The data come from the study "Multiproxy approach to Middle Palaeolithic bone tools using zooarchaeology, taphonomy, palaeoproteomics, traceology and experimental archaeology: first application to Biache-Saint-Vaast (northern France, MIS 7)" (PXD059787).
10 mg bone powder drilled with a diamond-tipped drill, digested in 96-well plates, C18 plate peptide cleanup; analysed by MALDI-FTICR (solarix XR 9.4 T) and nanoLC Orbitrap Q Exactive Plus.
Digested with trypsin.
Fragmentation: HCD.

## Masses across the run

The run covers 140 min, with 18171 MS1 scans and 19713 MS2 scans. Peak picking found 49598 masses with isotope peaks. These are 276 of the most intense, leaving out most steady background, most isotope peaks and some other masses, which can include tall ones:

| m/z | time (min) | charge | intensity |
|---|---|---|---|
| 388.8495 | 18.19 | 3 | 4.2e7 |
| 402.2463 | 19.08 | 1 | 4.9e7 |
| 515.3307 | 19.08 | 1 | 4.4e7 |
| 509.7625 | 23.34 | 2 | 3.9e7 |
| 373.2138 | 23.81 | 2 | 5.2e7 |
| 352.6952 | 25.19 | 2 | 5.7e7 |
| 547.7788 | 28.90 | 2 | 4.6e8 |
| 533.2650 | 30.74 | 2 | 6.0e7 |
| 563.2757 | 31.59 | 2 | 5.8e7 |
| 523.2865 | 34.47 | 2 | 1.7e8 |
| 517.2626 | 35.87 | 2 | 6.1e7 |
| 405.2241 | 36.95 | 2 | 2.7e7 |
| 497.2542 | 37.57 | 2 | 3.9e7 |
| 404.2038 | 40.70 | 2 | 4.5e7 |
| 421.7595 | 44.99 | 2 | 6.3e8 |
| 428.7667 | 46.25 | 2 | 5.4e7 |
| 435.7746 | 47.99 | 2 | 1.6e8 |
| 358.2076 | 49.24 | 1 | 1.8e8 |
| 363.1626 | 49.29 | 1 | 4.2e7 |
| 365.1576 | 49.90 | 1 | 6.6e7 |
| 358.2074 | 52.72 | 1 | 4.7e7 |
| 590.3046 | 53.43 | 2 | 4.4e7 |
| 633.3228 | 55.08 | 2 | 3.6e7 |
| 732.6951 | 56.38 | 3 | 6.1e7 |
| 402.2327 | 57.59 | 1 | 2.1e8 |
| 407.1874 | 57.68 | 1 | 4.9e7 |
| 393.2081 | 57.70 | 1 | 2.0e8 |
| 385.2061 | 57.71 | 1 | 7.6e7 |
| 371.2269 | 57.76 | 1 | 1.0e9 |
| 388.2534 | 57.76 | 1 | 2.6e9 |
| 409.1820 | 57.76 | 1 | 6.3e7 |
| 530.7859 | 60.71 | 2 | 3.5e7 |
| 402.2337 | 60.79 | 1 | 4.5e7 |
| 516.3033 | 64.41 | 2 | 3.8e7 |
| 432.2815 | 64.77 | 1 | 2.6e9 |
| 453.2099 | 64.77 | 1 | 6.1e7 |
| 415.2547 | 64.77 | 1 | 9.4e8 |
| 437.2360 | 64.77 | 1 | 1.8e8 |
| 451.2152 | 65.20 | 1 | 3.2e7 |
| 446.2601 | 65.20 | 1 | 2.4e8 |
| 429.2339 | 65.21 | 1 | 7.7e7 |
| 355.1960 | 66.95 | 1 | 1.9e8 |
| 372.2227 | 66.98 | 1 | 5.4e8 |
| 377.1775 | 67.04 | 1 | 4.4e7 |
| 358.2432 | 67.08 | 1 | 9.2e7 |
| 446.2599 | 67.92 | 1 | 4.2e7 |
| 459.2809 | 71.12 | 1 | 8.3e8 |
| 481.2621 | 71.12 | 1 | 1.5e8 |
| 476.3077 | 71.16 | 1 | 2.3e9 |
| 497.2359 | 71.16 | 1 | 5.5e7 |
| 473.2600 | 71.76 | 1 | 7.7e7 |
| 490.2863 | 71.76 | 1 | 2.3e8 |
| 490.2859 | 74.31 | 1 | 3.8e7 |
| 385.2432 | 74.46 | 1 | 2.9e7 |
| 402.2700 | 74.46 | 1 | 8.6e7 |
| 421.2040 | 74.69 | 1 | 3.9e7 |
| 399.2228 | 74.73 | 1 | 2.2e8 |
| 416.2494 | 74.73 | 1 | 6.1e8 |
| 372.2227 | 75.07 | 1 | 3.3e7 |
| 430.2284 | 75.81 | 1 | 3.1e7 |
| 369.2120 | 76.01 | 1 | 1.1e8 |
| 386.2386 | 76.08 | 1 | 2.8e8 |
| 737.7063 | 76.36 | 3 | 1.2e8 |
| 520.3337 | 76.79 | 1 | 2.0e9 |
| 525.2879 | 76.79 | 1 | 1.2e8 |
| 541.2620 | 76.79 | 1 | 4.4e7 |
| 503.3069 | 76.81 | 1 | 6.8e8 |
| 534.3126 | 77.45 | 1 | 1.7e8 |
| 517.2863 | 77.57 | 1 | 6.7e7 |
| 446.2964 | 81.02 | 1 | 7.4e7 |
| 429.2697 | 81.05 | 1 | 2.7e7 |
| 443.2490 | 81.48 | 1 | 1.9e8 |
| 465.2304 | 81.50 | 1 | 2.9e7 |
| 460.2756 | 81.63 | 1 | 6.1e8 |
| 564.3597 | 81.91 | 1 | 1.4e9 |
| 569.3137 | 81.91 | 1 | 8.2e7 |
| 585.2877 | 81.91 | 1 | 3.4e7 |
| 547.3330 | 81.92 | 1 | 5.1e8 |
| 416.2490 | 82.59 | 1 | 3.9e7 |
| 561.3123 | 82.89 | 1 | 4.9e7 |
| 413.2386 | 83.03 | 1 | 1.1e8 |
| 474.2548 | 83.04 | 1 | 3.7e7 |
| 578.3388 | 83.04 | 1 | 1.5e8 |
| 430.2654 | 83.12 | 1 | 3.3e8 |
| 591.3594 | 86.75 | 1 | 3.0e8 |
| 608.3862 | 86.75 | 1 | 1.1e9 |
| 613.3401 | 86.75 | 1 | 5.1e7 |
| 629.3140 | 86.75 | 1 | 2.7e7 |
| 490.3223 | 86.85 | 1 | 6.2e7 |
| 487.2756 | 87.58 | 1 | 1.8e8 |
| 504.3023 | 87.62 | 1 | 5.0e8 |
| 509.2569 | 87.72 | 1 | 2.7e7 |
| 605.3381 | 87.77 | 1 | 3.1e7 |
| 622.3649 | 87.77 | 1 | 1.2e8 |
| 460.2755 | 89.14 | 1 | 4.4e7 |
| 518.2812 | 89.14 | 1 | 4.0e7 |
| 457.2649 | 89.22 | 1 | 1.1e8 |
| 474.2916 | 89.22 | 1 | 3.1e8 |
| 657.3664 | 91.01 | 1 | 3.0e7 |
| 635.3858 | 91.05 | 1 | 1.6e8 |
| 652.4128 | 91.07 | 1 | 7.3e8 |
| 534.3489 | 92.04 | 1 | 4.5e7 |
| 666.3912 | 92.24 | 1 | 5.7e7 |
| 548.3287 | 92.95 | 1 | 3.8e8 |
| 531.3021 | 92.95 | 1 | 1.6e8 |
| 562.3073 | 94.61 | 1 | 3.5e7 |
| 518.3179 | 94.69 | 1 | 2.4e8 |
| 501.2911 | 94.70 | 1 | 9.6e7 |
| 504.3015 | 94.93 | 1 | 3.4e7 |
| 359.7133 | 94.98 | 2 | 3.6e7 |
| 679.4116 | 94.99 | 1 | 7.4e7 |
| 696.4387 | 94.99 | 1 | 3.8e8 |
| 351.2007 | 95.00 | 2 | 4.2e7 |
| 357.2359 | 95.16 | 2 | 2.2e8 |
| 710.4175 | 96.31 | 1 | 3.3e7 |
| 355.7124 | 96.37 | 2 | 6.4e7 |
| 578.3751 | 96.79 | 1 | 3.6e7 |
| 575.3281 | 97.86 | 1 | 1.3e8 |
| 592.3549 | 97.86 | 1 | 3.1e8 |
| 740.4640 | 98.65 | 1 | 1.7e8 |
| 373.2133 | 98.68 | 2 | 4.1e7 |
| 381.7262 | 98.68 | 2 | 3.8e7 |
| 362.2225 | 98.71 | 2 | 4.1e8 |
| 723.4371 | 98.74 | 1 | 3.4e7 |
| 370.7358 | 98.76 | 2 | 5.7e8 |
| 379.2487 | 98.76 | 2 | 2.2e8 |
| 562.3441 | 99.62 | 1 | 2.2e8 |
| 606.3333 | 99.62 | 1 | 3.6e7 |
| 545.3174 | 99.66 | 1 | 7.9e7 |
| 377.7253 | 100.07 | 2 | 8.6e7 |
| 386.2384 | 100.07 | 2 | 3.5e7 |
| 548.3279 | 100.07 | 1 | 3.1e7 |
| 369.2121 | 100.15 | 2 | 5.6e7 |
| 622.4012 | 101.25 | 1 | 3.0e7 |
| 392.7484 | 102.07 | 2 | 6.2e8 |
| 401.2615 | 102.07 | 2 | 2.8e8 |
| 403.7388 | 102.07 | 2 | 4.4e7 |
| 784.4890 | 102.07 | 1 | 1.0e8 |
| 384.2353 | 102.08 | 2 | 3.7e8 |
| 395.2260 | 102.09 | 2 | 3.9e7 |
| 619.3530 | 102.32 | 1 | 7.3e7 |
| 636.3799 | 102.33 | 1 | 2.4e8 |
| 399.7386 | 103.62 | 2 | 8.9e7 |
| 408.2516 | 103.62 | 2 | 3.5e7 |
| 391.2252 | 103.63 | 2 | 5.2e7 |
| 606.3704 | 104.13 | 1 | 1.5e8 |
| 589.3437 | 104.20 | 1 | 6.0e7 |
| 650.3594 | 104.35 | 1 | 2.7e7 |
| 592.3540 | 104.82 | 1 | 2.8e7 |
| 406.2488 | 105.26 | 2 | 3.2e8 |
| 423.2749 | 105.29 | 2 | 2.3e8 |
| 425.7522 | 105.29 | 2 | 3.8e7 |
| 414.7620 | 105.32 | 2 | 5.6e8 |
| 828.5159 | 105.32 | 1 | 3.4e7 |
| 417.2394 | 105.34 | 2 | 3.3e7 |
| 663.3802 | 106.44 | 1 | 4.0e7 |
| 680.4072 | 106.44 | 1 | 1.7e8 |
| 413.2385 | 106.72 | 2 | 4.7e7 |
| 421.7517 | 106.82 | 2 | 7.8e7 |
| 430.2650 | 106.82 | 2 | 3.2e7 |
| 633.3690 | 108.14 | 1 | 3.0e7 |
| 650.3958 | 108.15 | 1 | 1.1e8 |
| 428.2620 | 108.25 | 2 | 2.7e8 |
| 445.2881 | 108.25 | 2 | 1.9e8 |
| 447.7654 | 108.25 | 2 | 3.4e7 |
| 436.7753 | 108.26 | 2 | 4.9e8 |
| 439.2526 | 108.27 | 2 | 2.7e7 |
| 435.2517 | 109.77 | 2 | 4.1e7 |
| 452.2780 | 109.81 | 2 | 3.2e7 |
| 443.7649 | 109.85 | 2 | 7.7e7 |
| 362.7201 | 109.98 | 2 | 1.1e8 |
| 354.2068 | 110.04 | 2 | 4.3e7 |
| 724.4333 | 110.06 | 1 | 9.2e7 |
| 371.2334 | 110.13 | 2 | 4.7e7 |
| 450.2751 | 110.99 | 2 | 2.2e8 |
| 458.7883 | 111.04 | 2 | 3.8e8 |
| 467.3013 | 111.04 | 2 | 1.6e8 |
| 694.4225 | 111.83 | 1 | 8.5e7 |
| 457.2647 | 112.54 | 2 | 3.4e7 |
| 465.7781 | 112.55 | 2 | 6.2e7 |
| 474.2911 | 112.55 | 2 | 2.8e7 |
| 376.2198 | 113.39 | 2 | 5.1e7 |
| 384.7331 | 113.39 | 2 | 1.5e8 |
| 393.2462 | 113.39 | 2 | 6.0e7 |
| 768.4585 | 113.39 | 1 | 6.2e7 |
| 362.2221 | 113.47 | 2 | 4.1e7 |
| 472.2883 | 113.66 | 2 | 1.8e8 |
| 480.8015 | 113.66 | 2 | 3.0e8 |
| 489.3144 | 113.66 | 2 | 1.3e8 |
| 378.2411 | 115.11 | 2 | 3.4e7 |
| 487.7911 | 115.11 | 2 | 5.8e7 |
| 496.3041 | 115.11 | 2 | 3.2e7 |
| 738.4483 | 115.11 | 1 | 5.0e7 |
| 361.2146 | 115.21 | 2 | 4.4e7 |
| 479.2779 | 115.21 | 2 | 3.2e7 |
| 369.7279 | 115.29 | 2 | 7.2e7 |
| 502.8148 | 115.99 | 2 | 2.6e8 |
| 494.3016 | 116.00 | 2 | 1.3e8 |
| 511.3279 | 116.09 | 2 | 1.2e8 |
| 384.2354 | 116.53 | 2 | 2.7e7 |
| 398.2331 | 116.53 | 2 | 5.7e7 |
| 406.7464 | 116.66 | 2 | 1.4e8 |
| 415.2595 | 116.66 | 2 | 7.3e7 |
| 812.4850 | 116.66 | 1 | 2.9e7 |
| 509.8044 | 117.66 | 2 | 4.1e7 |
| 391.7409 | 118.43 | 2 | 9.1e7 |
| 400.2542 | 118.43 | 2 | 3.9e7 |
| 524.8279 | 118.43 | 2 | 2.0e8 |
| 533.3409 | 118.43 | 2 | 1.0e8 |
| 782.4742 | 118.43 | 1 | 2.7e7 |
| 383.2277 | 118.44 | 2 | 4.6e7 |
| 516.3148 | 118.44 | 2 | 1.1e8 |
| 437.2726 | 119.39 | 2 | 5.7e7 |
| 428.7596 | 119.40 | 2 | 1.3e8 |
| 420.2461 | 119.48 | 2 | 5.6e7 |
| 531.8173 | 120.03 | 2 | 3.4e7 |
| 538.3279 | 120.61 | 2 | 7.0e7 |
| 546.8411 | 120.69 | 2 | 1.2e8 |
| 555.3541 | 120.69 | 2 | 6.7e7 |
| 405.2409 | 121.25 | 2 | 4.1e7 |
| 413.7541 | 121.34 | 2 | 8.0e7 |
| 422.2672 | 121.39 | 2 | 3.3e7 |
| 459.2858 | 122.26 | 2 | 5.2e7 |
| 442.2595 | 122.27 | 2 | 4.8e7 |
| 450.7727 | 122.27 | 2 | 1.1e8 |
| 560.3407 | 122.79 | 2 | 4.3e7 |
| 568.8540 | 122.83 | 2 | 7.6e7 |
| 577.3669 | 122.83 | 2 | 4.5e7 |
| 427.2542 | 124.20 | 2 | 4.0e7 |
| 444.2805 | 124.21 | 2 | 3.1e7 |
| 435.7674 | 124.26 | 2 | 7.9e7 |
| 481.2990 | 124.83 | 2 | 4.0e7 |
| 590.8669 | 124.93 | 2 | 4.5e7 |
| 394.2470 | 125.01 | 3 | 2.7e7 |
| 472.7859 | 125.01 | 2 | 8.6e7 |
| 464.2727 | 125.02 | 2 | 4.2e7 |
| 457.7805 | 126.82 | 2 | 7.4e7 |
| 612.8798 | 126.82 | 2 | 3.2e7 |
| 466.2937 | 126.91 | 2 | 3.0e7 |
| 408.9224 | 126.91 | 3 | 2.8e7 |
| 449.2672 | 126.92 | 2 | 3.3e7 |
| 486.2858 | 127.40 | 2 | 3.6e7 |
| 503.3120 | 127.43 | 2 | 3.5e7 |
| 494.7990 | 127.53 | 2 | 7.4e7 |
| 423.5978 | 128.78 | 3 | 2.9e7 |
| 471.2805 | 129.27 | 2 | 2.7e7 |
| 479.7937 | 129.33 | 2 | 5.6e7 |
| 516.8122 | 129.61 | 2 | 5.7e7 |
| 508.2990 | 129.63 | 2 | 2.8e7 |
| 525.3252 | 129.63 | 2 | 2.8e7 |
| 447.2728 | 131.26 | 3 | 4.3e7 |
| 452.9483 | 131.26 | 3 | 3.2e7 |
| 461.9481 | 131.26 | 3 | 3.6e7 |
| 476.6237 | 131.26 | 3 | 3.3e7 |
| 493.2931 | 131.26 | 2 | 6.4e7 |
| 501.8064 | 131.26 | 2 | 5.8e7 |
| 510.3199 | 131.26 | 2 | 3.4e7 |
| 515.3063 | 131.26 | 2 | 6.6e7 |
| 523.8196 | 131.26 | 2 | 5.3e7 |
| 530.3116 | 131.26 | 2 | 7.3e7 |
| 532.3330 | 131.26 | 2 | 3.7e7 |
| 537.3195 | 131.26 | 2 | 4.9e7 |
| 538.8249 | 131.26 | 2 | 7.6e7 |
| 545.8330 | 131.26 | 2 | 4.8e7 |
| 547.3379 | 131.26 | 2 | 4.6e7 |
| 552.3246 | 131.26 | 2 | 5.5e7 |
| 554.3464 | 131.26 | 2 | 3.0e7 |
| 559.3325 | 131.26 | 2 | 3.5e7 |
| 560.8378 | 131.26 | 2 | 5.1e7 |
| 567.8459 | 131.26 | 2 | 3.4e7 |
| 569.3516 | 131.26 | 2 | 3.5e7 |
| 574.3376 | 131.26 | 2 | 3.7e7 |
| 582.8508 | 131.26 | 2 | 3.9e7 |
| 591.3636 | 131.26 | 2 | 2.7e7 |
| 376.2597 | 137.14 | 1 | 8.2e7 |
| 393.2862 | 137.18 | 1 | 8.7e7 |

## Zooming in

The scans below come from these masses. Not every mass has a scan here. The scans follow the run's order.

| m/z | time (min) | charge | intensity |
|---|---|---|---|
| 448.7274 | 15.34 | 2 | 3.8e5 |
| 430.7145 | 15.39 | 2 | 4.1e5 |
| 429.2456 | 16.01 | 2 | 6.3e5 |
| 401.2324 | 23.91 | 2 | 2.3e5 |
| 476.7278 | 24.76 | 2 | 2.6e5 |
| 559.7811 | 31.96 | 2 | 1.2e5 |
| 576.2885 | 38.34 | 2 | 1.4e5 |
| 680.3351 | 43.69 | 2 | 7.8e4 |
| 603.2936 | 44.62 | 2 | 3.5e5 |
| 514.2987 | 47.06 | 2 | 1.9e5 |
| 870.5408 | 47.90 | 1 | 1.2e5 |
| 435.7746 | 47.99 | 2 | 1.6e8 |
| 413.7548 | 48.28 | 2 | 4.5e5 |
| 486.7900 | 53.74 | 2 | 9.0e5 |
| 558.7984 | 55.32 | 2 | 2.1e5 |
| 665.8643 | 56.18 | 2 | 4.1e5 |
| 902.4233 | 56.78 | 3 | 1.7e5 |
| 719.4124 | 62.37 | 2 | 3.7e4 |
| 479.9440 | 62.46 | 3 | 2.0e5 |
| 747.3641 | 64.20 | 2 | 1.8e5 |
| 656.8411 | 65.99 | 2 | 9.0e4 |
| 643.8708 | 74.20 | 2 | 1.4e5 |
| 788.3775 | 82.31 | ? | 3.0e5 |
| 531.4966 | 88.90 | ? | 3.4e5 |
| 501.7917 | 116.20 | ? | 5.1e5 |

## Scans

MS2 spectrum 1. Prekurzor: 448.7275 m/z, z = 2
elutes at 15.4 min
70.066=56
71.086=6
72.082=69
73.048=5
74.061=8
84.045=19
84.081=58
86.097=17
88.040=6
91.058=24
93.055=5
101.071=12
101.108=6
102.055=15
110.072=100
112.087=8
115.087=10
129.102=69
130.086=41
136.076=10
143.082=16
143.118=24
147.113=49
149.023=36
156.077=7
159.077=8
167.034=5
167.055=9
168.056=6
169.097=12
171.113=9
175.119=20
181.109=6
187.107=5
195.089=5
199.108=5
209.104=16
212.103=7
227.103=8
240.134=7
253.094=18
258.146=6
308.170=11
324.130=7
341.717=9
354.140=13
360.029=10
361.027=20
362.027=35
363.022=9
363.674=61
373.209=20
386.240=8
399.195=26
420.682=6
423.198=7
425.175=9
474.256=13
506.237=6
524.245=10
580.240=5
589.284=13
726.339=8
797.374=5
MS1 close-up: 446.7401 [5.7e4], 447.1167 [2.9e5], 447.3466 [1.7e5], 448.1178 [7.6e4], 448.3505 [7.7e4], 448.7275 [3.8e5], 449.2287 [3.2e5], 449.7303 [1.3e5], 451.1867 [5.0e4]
Possible peptides:
* VAHDTPEK: 99%
Assigned peaks: imm(P) = 70.066; imm(V) = 72.082; imm(T) = 74.061; imm(E-H2O) = 84.045; imm(K-NH3) = 84.081; imm(D) = 88.040; imm(K) = 101.108; imm(E) = 102.055; imm(H) = 110.072; y1-H2O = 129.102; y1-NH3 = 130.086; a2 = 143.118; y1 = 147.113; b2 = 171.113; AH-CO internal = 181.109; TP internal = 199.108; AH internal = 209.104; b4(2+) = 212.103; PE internal = 227.103; HD internal = 253.094; y2-H2O = 258.146; b3 = 308.170; AHD internal = 324.130; HDT internal = 354.140; y6(2+) = 363.674; y3 = 373.209; y7(2+) = 399.195; b4 = 423.198; AHDT internal = 425.175; y4 = 474.256; b5-H2O = 506.237; b5 = 524.245; y5 = 589.284; y6 = 726.339; y7 = 797.374

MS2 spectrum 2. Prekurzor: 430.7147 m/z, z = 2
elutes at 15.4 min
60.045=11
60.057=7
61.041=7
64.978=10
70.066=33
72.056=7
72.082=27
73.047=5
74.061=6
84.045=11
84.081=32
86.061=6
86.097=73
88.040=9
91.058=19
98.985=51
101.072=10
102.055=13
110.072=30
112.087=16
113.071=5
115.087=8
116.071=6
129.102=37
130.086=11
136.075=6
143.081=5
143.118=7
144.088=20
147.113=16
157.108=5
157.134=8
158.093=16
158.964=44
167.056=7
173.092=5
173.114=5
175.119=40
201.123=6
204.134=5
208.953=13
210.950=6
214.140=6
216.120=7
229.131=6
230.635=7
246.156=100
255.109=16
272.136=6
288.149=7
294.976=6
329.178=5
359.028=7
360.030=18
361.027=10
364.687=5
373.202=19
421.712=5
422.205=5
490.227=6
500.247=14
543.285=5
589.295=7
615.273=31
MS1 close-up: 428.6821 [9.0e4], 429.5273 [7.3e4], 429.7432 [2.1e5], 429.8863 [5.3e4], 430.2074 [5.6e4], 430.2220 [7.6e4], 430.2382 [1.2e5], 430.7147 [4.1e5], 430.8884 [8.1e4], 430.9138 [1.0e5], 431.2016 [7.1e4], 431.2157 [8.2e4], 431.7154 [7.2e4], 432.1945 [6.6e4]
Possible peptides:
* DRVEDAR: 99%
Assigned peaks: imm(V) = 72.082; imm(E-H2O) = 84.045; a1 = 88.040; imm(E) = 102.055; imm(R-NH3) = 112.087; y1-H2O = 157.108; y1-NH3 = 158.093; y1 = 175.119; y2-NH3 = 229.131; y2 = 246.156; b2-NH3 = 255.109; b2 = 272.136; y6-NH3(2+) = 364.687; y6(2+) = 373.202; parent-H2O(2+) = 421.712; parent-NH3(2+) = 422.205; y4 = 490.227; b4 = 500.247; y5 = 589.295; b5 = 615.273

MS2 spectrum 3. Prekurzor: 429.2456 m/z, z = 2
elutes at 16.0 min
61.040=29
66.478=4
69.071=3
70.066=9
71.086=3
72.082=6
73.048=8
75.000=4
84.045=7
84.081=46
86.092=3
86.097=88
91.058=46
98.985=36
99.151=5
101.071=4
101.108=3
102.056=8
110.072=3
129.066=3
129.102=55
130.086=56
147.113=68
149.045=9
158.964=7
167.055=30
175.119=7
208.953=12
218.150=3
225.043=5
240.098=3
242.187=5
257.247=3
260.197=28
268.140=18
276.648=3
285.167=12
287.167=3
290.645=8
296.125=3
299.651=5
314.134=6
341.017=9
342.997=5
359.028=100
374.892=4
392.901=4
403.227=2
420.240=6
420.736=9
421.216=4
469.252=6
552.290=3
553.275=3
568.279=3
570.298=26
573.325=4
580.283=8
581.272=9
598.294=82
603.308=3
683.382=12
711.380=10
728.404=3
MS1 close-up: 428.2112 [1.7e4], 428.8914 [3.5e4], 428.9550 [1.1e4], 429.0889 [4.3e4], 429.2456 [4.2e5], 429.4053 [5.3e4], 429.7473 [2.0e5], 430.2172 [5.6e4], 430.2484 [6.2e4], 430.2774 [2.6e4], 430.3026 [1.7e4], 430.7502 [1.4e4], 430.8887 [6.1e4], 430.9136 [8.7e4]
Possible peptides:
* QRPSEIK: 35%
Assigned peaks: imm(P) = 70.066; imm(E-H2O) = 84.045; imm(K-NH3) = 84.081; imm(L/I) = 86.097; a1 = 101.071; imm(K) = 101.108; imm(E) = 102.056; y1-H2O = 129.102; y1-NH3 = 130.086; y1 = 147.113; y2-H2O = 242.187; y2 = 260.197; b2-NH3 = 268.140; b2 = 285.167; y5(2+) = 287.167; b5-H2O(2+) = 290.645; PSE-H2O internal = 296.125; b5(2+) = 299.651; PSE internal = 314.134; parent-H2O(2+) = 420.240; parent-NH3(2+) = 420.736; b4 = 469.252; a5 = 570.298; y5 = 573.325; b5-H2O = 580.283; b5-NH3 = 581.272; b5 = 598.294; a6 = 683.382; b6 = 711.380

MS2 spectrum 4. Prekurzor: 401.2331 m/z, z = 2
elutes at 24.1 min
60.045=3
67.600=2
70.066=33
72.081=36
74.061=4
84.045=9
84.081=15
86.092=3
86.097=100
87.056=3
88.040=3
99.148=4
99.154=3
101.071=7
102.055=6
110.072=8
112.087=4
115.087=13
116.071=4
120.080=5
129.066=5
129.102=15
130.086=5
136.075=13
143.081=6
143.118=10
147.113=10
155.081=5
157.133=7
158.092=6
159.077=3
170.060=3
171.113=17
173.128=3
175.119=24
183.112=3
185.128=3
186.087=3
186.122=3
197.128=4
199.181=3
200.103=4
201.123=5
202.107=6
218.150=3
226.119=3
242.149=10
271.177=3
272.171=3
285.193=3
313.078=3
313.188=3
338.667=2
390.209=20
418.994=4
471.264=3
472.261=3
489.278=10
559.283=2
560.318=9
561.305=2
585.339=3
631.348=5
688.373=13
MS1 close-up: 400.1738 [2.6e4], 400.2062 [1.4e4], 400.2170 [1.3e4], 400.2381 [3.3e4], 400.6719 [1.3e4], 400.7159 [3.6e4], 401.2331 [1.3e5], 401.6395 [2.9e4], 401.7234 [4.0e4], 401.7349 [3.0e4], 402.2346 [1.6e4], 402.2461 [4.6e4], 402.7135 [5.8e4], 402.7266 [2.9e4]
Possible peptides:
* LGAAVGASR: 99%
Assigned peaks: imm(S) = 60.045; imm(V) = 72.081; imm(L/I) = 86.097; GA-CO internal = 101.071; imm(R-NH3) = 112.087; AA-CO internal = 115.087; GA internal = 129.066; AA internal = 143.081; a2 = 143.118; y1-NH3 = 158.092; AS internal = 159.077; b2 = 171.113; y1 = 175.119; GAA internal = 200.103; b3 = 242.149; a4 = 285.193; b4 = 313.188; y4 = 390.209; y5-H2O = 471.264; y5 = 489.278; y6 = 560.318; y7 = 631.348; y8 = 688.373

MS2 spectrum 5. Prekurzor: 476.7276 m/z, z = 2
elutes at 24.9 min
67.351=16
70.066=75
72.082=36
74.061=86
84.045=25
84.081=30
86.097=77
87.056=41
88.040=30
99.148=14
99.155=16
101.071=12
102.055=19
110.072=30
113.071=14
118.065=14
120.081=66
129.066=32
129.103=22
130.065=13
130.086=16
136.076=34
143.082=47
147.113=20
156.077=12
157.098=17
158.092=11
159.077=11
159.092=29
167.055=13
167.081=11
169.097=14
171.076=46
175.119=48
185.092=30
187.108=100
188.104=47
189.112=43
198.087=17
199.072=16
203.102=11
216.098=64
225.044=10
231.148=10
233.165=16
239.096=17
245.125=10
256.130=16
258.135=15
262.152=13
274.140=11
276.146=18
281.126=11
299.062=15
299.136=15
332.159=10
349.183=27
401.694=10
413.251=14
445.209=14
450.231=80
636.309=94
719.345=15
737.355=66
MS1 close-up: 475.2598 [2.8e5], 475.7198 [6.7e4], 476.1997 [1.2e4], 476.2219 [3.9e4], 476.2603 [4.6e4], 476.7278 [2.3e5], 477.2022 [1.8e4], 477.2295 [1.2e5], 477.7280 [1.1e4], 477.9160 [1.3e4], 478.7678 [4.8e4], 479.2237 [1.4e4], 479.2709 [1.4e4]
Possible peptides:
* NTTWTSSR: 99%
Assigned peaks: imm(T) = 74.061; a1 = 87.056; y1-NH3 = 158.092; imm(W) = 159.092; y1 = 175.119; a2 = 188.104; b2-H2O = 198.087; b2-NH3 = 199.072; b2 = 216.098; y2-NH3 = 245.125; y2 = 262.152; b3-H2O = 299.136; y3-NH3 = 332.159; y3 = 349.183; y4 = 450.231; y5 = 636.309; y6-H2O = 719.345; y6 = 737.355

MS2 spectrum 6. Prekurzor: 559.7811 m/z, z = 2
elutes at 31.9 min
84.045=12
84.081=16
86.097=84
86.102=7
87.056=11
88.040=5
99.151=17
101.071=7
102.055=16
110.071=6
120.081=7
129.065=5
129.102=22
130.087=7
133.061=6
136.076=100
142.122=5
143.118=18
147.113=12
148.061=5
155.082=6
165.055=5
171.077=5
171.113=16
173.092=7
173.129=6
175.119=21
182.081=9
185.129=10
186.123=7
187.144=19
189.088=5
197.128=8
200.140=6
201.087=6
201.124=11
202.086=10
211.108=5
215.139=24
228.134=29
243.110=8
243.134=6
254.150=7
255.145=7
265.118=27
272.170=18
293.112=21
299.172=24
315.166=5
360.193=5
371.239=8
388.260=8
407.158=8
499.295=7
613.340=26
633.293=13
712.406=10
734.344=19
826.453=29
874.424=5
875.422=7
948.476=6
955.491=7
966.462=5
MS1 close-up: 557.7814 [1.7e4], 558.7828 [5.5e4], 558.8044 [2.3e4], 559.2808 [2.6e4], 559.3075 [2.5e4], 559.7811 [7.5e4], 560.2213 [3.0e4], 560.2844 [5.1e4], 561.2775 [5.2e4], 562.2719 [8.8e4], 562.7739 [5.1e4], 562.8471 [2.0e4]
Possible peptides:
* YENVNQVPR: 99%
Assigned peaks: imm(E-H2O) = 84.045; imm(N) = 87.056; imm(Q) = 101.071; imm(E) = 102.055; imm(Y) = 136.076; y1 = 175.119; y2-NH3 = 255.145; a2 = 265.118; y2 = 272.170; b2 = 293.112; y3 = 371.239; b3 = 407.158; y4 = 499.295; y5 = 613.340; y6 = 712.406; y7 = 826.453; y8 = 955.491

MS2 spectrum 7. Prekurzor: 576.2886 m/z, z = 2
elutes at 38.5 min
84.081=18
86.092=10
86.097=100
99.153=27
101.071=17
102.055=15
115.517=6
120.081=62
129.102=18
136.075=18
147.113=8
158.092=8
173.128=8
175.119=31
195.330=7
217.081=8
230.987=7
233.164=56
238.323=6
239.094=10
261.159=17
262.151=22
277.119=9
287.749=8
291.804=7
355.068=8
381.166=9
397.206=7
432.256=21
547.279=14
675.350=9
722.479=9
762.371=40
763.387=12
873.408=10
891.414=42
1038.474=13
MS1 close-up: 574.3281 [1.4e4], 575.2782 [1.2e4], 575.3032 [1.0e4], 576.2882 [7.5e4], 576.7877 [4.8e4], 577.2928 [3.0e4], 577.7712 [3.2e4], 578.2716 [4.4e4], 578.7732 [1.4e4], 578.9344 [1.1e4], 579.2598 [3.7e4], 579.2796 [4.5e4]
Possible peptides:
* IFESQDSAVR: 99%
Assigned peaks: imm(L/I) = 86.097; imm(Q) = 101.071; imm(E) = 102.055; imm(F) = 120.081; y1-NH3 = 158.092; y1 = 175.119; ES internal = 217.081; a2 = 233.164; b2 = 261.159; FE internal = 277.119; y4 = 432.256; y5 = 547.279; y7 = 762.371; y8-H2O = 873.408; y8 = 891.414; y9 = 1038.474

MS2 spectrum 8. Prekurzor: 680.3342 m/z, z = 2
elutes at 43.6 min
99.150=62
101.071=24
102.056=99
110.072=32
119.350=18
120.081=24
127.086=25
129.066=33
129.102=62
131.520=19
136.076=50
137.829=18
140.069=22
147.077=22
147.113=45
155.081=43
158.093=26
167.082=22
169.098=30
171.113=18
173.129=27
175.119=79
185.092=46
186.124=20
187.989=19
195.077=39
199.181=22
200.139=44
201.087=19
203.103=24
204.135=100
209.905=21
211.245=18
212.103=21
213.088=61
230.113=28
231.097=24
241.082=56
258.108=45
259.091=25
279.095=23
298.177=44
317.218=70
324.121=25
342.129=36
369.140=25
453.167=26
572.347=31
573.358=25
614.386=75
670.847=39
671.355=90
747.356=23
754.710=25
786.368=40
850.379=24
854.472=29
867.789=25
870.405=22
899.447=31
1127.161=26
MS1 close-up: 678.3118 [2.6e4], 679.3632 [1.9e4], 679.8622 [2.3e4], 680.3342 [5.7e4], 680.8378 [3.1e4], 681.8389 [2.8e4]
Possible peptides: no peptide assigned

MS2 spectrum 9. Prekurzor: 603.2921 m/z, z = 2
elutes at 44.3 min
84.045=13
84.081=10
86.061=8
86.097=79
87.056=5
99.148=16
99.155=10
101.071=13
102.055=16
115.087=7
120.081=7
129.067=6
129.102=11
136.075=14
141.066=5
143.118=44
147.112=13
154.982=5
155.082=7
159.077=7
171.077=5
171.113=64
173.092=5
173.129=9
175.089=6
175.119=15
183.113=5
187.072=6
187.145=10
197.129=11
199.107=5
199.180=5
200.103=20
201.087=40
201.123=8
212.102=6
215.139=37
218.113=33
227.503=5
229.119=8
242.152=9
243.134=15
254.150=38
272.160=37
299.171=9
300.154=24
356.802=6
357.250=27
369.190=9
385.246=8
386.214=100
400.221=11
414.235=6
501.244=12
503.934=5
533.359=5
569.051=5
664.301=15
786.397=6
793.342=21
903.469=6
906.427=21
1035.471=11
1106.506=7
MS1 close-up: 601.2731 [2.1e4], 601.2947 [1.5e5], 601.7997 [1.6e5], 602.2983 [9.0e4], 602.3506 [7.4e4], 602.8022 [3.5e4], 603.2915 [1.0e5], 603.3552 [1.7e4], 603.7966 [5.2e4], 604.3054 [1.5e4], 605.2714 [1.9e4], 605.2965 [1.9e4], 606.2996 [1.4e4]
Possible peptides:
* VAEIEYDPNR: 99%
Assigned peaks: imm(E-H2O) = 84.045; imm(L/I) = 86.097; imm(N) = 87.056; imm(E) = 102.055; imm(Y) = 136.075; a2 = 143.118; b2 = 171.113; AE-CO internal = 173.092; y1 = 175.119; AE internal = 201.087; PN internal = 212.102; EI-CO internal = 215.139; EI internal = 243.134; a3 = 272.160; b3 = 300.154; y3-NH3 = 369.190; y3 = 386.214; y4 = 501.244; y5 = 664.301; y6 = 793.342; y7 = 906.427; y8 = 1035.471; y9 = 1106.506

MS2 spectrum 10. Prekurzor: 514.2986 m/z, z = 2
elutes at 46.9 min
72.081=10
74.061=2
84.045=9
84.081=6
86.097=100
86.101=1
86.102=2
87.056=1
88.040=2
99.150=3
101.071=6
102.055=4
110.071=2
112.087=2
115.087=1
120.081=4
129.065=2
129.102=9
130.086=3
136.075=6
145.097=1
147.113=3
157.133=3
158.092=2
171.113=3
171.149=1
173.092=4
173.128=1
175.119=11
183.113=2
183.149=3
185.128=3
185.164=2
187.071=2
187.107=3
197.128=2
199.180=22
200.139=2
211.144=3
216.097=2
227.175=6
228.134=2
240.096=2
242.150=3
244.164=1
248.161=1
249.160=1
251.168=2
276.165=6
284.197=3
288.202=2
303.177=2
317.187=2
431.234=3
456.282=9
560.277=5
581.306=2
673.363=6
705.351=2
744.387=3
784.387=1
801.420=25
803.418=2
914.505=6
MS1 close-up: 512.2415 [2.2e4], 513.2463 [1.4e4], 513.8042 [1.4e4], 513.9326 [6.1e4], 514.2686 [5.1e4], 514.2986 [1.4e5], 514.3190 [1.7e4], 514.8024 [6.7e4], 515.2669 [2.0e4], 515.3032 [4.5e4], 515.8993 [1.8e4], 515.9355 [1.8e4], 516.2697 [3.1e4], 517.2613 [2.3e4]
Possible peptides:
* ILGALEQQR: 99%
Assigned peaks: imm(E-H2O) = 84.045; imm(L/I) = 86.097; imm(Q) = 101.071; imm(E) = 102.055; imm(R-NH3) = 112.087; GA internal = 129.065; AL-CO internal = 157.133; y1-NH3 = 158.092; LG internal = 171.113; y1 = 175.119; AL internal = 185.128; a2 = 199.180; b2 = 227.175; LGA internal = 242.150; b3 = 284.197; y2 = 303.177; y3 = 431.234; y4 = 560.277; y5 = 673.363; y7-NH3 = 784.387; y7 = 801.420; y8 = 914.505

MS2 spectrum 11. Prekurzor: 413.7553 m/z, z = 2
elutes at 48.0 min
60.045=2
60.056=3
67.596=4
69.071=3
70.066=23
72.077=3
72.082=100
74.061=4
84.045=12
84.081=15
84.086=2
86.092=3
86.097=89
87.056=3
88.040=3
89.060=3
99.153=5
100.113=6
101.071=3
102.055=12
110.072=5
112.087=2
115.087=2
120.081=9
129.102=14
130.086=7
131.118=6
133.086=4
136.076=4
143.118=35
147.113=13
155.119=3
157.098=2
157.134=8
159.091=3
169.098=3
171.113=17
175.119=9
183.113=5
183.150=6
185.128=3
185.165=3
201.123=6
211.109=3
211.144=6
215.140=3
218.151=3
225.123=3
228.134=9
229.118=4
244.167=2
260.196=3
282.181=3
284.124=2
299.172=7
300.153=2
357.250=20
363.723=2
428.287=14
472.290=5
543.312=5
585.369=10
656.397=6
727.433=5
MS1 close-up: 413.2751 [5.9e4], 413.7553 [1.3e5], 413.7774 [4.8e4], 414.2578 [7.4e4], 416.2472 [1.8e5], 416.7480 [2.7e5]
Possible peptides:
* VAIDAPLK: 99%
Assigned peaks: imm(P) = 70.066; imm(V) = 72.082; imm(K-NH3) = 84.081; imm(L/I) = 86.097; imm(D) = 88.040; y1-H2O = 129.102; y1-NH3 = 130.086; a2 = 143.118; y1 = 147.113; AI-CO internal = 157.134; AP internal = 169.098; b2 = 171.113; PL-CO internal = 183.150; AI internal = 185.128; ID-CO internal = 201.123; PL internal = 211.144; ID internal = 229.118; y2 = 260.196; APL internal = 282.181; DAP internal = 284.124; AID internal = 300.153; y3 = 357.250; y4 = 428.287; y5 = 543.312; y6 = 656.397; y7 = 727.433

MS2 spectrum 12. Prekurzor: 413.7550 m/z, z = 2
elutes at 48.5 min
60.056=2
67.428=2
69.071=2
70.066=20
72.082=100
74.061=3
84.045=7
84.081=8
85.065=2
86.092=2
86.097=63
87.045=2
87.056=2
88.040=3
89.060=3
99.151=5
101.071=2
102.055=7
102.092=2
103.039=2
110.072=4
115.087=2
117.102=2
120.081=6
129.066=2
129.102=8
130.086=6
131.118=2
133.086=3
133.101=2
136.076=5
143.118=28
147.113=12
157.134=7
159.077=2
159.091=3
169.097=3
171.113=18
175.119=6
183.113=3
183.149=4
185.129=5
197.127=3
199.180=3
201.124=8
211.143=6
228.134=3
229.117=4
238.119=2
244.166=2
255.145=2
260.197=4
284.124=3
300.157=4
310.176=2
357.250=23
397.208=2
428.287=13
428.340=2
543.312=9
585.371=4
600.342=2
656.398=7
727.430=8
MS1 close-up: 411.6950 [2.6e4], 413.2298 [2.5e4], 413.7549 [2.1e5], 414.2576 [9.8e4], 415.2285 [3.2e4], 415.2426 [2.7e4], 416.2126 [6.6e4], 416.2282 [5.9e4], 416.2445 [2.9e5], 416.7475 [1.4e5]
Same precursor as scan 11. Shared peaks include that scan's b2, y1, y2, y3, y4, y5, y6 and y7.
Possible peptides:
* VAIDAPLK: 99%
Assigned peaks: imm(P) = 70.066; imm(V) = 72.082; imm(K-NH3) = 84.081; imm(L/I) = 86.097; imm(D) = 88.040; y1-H2O = 129.102; y1-NH3 = 130.086; a2 = 143.118; y1 = 147.113; AI-CO internal = 157.134; AP internal = 169.097; b2 = 171.113; PL-CO internal = 183.149; AI internal = 185.129; ID-CO internal = 201.124; PL internal = 211.143; ID internal = 229.117; y2 = 260.197; DAP internal = 284.124; AID internal = 300.157; y3 = 357.250; IDAP internal = 397.208; y4 = 428.287; y5 = 543.312; y6 = 656.398; y7 = 727.430

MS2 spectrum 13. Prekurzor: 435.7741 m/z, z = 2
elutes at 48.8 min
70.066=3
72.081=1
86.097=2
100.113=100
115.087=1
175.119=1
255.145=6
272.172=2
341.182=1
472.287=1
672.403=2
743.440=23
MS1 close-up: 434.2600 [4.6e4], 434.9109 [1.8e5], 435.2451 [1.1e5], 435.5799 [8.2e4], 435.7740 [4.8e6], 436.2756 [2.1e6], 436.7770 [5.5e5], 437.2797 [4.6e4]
Possible peptides:
* SVLVLSPR: 90%
Assigned peaks: imm(P) = 70.066; imm(V) = 72.081; imm(L/I) = 86.097; y1 = 175.119; y2-NH3 = 255.145; y2 = 272.172; y4 = 472.287

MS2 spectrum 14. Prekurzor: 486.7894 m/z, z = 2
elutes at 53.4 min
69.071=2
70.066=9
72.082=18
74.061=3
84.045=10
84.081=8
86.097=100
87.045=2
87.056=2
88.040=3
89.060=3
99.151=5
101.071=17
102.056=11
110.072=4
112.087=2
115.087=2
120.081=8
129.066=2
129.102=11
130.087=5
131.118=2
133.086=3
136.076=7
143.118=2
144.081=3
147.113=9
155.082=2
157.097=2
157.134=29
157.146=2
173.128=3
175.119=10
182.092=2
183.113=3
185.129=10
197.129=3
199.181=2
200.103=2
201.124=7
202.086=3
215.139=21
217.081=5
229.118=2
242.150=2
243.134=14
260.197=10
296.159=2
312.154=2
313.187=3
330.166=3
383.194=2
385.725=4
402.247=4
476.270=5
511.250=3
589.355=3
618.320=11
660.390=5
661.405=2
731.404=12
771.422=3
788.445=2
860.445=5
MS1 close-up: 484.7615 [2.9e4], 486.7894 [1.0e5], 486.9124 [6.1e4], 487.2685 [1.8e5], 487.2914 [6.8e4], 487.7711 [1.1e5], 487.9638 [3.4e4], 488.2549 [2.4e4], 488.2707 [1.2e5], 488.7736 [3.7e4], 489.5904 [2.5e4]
Possible peptides:
* ALQAISELK: 99%
Assigned peaks: imm(E-H2O) = 84.045; imm(K-NH3) = 84.081; imm(L/I) = 86.097; imm(Q) = 101.071; imm(E) = 102.056; y1-H2O = 129.102; y1-NH3 = 130.087; y1 = 147.113; a2 = 157.134; IS-CO internal = 173.128; IS-H2O internal = 183.113; b2 = 185.129; QA internal = 200.103; IS internal = 201.124; EL-CO internal = 215.139; SE internal = 217.081; LQ internal = 242.150; EL internal = 243.134; y2 = 260.197; b3-NH3 = 296.159; ISE-H2O internal = 312.154; b3 = 313.187; ISE internal = 330.166; y7-H2O(2+) = 385.725; y4 = 476.270; y5 = 589.355; y6 = 660.390; y7-NH3 = 771.422; y7 = 788.445

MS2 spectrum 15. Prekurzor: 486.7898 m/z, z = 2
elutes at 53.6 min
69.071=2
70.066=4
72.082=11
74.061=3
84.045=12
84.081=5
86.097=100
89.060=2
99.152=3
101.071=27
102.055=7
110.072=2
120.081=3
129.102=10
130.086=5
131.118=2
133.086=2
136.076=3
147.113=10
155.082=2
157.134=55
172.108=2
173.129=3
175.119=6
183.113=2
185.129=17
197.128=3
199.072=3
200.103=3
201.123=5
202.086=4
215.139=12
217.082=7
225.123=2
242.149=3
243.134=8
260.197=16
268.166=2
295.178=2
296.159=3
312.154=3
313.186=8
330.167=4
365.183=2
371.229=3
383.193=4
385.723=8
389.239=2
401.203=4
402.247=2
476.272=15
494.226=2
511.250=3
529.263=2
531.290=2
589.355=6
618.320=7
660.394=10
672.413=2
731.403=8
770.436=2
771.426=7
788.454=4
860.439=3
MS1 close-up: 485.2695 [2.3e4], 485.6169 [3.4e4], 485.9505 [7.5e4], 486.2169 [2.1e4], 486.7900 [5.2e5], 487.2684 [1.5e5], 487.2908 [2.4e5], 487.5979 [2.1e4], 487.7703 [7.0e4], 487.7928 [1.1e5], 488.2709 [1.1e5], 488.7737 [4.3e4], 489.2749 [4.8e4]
Same precursor as scan 14 and at about the same time. The peaks in common include that scan's b2, b3, y1, y2, y4, y5, y6 and y7.
Possible peptides:
* ALQAISELK: 99%
Assigned peaks: imm(E-H2O) = 84.045; imm(K-NH3) = 84.081; imm(L/I) = 86.097; imm(Q) = 101.071; imm(E) = 102.055; y1-H2O = 129.102; y1-NH3 = 130.086; y1 = 147.113; a2 = 157.134; QA-CO internal = 172.108; IS-CO internal = 173.129; IS-H2O internal = 183.113; b2 = 185.129; SE-H2O internal = 199.072; QA internal = 200.103; IS internal = 201.123; EL-CO internal = 215.139; SE internal = 217.082; EL-H2O internal = 225.123; LQ internal = 242.149; EL internal = 243.134; y2 = 260.197; y5(2+) = 295.178; b3-NH3 = 296.159; ISE-H2O internal = 312.154; b3 = 313.186; ISE internal = 330.167; y3-H2O = 371.229; y7-H2O(2+) = 385.723; y3 = 389.239; AISE internal = 401.203; y4 = 476.272; y5 = 589.355; y6 = 660.394; y7-H2O = 770.436; y7-NH3 = 771.426; y7 = 788.454

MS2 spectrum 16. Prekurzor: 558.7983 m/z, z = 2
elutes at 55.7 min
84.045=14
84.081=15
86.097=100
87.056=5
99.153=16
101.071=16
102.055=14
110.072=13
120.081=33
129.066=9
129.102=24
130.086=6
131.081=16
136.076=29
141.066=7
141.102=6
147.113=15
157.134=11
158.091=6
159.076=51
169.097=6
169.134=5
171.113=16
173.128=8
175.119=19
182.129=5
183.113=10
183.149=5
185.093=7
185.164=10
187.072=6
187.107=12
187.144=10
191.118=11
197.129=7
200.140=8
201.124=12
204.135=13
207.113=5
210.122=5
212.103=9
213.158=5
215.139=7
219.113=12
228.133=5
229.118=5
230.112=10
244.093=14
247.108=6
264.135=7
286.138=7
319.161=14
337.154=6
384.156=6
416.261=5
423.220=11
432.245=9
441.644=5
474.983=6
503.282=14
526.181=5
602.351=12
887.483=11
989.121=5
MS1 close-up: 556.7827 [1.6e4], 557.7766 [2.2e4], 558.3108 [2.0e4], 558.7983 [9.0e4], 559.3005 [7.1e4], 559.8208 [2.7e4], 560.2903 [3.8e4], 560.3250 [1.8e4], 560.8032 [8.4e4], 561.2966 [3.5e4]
Possible peptides:
* TGAGDIVALDGK: 99%
Assigned peaks: imm(K-NH3) = 84.081; imm(L/I) = 86.097; y1-H2O = 129.102; y1-NH3 = 130.086; a2 = 131.081; b2-H2O = 141.066; y1 = 147.113; b2 = 159.076; y2-NH3 = 187.107; y2 = 204.135; b3-H2O = 212.103; b3 = 230.112; AGD internal = 244.093; GDI internal = 286.138; y3 = 319.161; y4 = 432.245; y5 = 503.282; y6 = 602.351; y9 = 887.483

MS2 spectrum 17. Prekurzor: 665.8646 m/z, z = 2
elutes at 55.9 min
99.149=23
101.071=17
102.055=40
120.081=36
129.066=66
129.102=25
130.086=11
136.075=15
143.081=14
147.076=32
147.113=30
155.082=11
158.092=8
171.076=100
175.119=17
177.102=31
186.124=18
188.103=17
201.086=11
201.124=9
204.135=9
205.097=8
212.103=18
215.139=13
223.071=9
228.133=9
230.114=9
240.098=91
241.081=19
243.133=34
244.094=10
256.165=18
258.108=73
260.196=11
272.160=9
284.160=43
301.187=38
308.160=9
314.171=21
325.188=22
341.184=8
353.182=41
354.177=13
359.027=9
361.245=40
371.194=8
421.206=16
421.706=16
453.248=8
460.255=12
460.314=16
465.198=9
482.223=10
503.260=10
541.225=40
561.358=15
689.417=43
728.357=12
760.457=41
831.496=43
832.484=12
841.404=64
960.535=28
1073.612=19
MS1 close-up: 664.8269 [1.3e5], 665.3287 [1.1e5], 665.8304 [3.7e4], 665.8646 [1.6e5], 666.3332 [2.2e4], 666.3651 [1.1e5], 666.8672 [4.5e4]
Possible peptides:
* EQLEAAGATVTLK: 99%
Assigned peaks: imm(Q) = 101.071; a1 = 102.055; y1-H2O = 129.102; y1-NH3 = 130.086; y1 = 147.113; a2 = 230.114; b2-H2O = 240.098; b2-NH3 = 241.081; b2 = 258.108; y2 = 260.196; ATV internal = 272.160; LEA internal = 314.171; b3-H2O = 353.182; y3 = 361.245; b3 = 371.194; y4 = 460.314; b4-H2O = 482.223; y5 = 561.358; y7 = 689.417; y8 = 760.457; y9 = 831.496; y10 = 960.535; y11 = 1073.612

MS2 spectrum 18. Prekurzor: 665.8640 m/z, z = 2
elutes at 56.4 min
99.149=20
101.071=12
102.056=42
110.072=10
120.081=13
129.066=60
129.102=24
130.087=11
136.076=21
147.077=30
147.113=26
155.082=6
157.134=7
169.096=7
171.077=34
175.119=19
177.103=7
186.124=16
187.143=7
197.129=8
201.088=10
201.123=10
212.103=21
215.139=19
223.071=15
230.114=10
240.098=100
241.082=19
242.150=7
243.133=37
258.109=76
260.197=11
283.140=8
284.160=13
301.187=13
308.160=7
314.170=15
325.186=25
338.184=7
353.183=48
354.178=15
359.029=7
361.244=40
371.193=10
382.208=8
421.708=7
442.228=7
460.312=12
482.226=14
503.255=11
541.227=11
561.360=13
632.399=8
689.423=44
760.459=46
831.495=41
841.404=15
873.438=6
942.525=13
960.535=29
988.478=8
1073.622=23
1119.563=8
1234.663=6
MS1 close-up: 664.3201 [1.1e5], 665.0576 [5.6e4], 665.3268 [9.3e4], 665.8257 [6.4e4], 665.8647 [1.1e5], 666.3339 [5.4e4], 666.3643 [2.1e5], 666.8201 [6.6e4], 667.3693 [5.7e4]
Same precursor as scan 17. The peaks in common include scan 17's y3, y4, y5, y7, y8, y9, y10 and y11.
Possible peptides:
* EQLEAAGATVTLK: 99%
Assigned peaks: imm(Q) = 101.071; a1 = 102.056; AG internal = 129.066; y1-H2O = 129.102; y1-NH3 = 130.087; y1 = 147.113; TL-CO internal = 187.143; TL-H2O internal = 197.129; EA internal = 201.088; TV internal = 201.123; TL internal = 215.139; a2 = 230.114; b2-H2O = 240.098; b2-NH3 = 241.082; QL internal = 242.150; LE internal = 243.133; b2 = 258.109; y2 = 260.197; LEA internal = 314.170; b3-H2O = 353.183; y3 = 361.244; b3 = 371.193; QLEA internal = 442.228; y4 = 460.312; b4-H2O = 482.226; y5 = 561.360; y6 = 632.399; y7 = 689.423; y8 = 760.459; y9 = 831.495; y10-H2O = 942.525; y10 = 960.535; y11 = 1073.622

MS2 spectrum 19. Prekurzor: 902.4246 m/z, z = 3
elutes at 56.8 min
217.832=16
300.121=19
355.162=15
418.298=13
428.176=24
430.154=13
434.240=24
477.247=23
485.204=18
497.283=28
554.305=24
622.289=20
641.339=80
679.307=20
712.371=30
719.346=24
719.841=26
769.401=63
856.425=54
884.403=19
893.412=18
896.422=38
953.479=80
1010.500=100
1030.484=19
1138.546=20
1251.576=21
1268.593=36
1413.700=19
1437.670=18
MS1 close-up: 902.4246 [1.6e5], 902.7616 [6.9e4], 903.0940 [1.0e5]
Possible peptides:
* GFSGLQGPP(ox)GP(ox)P(ox)GAP(ox)GEQGPSGASGPAGPR: 35%
Assigned peaks: P(ox)GE internal = 300.121; P(ox)P(ox)GA internal = 355.162; P(ox)GEQ internal = 428.176; y11(2+) = 477.247; y5 = 497.283; y6 = 554.305; y7 = 641.339; y8 = 712.371; y16(2+) = 719.346; y9 = 769.401; y10 = 856.425; y20(2+) = 896.422; y11 = 953.479; y12 = 1010.500; y13 = 1138.546; b14-NH3 = 1251.576; b14 = 1268.593; y16 = 1437.670

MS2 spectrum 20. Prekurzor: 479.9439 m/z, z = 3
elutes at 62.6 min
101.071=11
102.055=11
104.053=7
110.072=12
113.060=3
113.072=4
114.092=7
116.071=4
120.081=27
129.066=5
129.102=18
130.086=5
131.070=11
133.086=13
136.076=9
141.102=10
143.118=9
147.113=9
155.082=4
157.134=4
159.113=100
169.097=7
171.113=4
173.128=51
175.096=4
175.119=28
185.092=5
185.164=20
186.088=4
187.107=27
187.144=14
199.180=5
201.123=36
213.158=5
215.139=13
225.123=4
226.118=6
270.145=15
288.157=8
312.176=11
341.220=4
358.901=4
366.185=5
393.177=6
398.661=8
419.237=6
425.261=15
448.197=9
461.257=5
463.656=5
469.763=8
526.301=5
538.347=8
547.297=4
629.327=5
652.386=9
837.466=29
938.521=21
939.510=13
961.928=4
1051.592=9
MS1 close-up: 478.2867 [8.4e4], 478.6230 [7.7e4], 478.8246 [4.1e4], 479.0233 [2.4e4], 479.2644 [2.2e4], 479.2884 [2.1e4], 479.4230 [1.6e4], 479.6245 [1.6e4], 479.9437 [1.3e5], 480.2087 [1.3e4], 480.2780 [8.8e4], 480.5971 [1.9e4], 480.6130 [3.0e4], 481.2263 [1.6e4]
Possible peptides:
* SVTVLTGGANILHR: 99%
Assigned peaks: GA-CO internal = 101.071; imm(H) = 110.072; GA internal = 129.066; a2 = 159.113; b2-H2O = 169.097; VT-CO internal = 173.128; y1 = 175.119; VL-CO internal = 185.164; AN internal = 186.088; b2 = 187.107; LT-CO internal = 187.144; VT internal = 201.123; VL internal = 213.158; LT internal = 215.139; b3-H2O = 270.145; b3 = 288.157; y2 = 312.176; NIL internal = 341.220; y8(2+) = 419.237; y3 = 425.261; y9(2+) = 469.763; y10(2+) = 526.301; y4 = 538.347; y5 = 652.386; y8 = 837.466; y9 = 938.521; y10 = 1051.592

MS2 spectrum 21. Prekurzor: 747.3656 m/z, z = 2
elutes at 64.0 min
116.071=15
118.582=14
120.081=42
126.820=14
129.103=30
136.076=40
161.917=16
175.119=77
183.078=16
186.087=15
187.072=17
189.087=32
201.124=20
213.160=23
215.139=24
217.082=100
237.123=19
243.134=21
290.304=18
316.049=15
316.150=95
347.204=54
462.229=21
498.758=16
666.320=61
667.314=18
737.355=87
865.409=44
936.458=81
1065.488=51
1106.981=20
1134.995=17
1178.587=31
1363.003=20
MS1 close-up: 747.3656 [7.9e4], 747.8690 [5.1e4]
Possible peptides:
* TDVLEAQAGFDTAR: 99%
Assigned peaks: imm(F) = 120.081; y1 = 175.119; a2 = 189.087; VL internal = 213.160; LE-CO internal = 215.139; b2 = 217.082; LE internal = 243.134; b3 = 316.150; y3 = 347.204; y4 = 462.229; y6 = 666.320; y7 = 737.355; y8 = 865.409; y9 = 936.458; y10 = 1065.488; y11 = 1178.587

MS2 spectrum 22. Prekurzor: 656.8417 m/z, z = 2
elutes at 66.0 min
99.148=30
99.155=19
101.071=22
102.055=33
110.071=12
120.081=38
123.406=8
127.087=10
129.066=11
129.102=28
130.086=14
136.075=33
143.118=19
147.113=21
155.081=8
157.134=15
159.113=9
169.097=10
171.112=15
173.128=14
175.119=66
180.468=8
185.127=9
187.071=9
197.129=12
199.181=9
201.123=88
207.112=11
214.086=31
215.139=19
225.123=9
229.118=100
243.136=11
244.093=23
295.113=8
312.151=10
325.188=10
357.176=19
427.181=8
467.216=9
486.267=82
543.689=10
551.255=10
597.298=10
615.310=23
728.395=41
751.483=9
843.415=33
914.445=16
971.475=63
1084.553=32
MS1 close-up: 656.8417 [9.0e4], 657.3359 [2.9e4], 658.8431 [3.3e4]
Possible peptides:
* VELGADLEPVDR: 99%
Assigned peaks: GA-CO internal = 101.071; imm(E) = 102.055; GA internal = 129.066; LG-CO internal = 143.118; LG internal = 171.112; y1 = 175.119; AD internal = 187.071; PV internal = 197.129; a2 = 201.123; EL-CO internal = 215.139; EL-H2O internal = 225.123; b2 = 229.118; EL internal = 243.136; GAD internal = 244.093; LGAD internal = 357.176; y4 = 486.267; y5-H2O = 597.298; y5 = 615.310; y6 = 728.395; y7 = 843.415; y8 = 914.445; y9 = 971.475; y10 = 1084.553

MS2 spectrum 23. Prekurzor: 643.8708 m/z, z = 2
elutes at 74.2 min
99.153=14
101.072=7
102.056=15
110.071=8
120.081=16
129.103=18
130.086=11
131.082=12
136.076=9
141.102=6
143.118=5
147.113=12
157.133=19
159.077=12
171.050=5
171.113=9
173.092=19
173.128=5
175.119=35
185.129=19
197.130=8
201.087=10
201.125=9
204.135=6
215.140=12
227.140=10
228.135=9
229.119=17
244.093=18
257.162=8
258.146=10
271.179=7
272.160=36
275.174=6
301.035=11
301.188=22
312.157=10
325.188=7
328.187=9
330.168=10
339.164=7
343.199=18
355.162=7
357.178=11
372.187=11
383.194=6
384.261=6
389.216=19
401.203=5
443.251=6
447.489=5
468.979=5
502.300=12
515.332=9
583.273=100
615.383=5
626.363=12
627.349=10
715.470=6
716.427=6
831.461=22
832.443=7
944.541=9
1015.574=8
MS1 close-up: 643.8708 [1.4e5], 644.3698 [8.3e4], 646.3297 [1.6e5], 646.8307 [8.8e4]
Possible peptides:
* SAIAIDTIINQK: 99%
Assigned peaks: imm(Q) = 101.072; y1-H2O = 129.103; y1-NH3 = 130.086; a2 = 131.082; y1 = 147.113; b2 = 159.077; y2-H2O = 257.162; y2-NH3 = 258.146; b3 = 272.160; y2 = 275.174; IDT-H2O internal = 312.157; b4-H2O = 325.188; IDT internal = 330.168; b4 = 343.199; y3-NH3 = 372.187; y3 = 389.216; AIDT internal = 401.203; IDTI internal = 443.251; y4 = 502.300; y5 = 615.383; y6 = 716.427; y7 = 831.461; y8 = 944.541; y9 = 1015.574

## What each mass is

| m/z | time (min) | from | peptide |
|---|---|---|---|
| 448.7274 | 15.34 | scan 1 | VAHDTPEK |
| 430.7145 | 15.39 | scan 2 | DRVEDAR |
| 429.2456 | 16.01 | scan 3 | QRPSEIK (only a guess) |
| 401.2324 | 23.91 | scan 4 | LGAAVGASR |
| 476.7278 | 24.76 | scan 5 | NTTWTSSR |
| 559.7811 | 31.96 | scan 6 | YENVNQVPR |
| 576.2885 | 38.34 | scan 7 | IFESQDSAVR |
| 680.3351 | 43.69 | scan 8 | no label |
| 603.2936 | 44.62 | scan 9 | VAEIEYDPNR |
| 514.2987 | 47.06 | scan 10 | ILGALEQQR |
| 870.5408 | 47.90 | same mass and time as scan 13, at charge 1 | SVLVLSPR |
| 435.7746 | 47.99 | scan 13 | SVLVLSPR |
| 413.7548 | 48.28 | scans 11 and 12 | VAIDAPLK |
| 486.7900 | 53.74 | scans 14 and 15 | ALQAISELK |
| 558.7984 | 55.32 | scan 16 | TGAGDIVALDGK |
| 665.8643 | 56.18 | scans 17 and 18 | EQLEAAGATVTLK |
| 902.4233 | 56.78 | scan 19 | GFSGLQGPP(ox)GP(ox)P(ox)GAP(ox)GEQGPSGASGPAGPR (only a guess) |
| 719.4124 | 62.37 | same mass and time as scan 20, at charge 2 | SVTVLTGGANILHR |
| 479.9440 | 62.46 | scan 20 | SVTVLTGGANILHR |
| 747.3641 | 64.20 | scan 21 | TDVLEAQAGFDTAR |
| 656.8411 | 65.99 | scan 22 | VELGADLEPVDR |
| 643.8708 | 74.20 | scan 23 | SAIAIDTIINQK |
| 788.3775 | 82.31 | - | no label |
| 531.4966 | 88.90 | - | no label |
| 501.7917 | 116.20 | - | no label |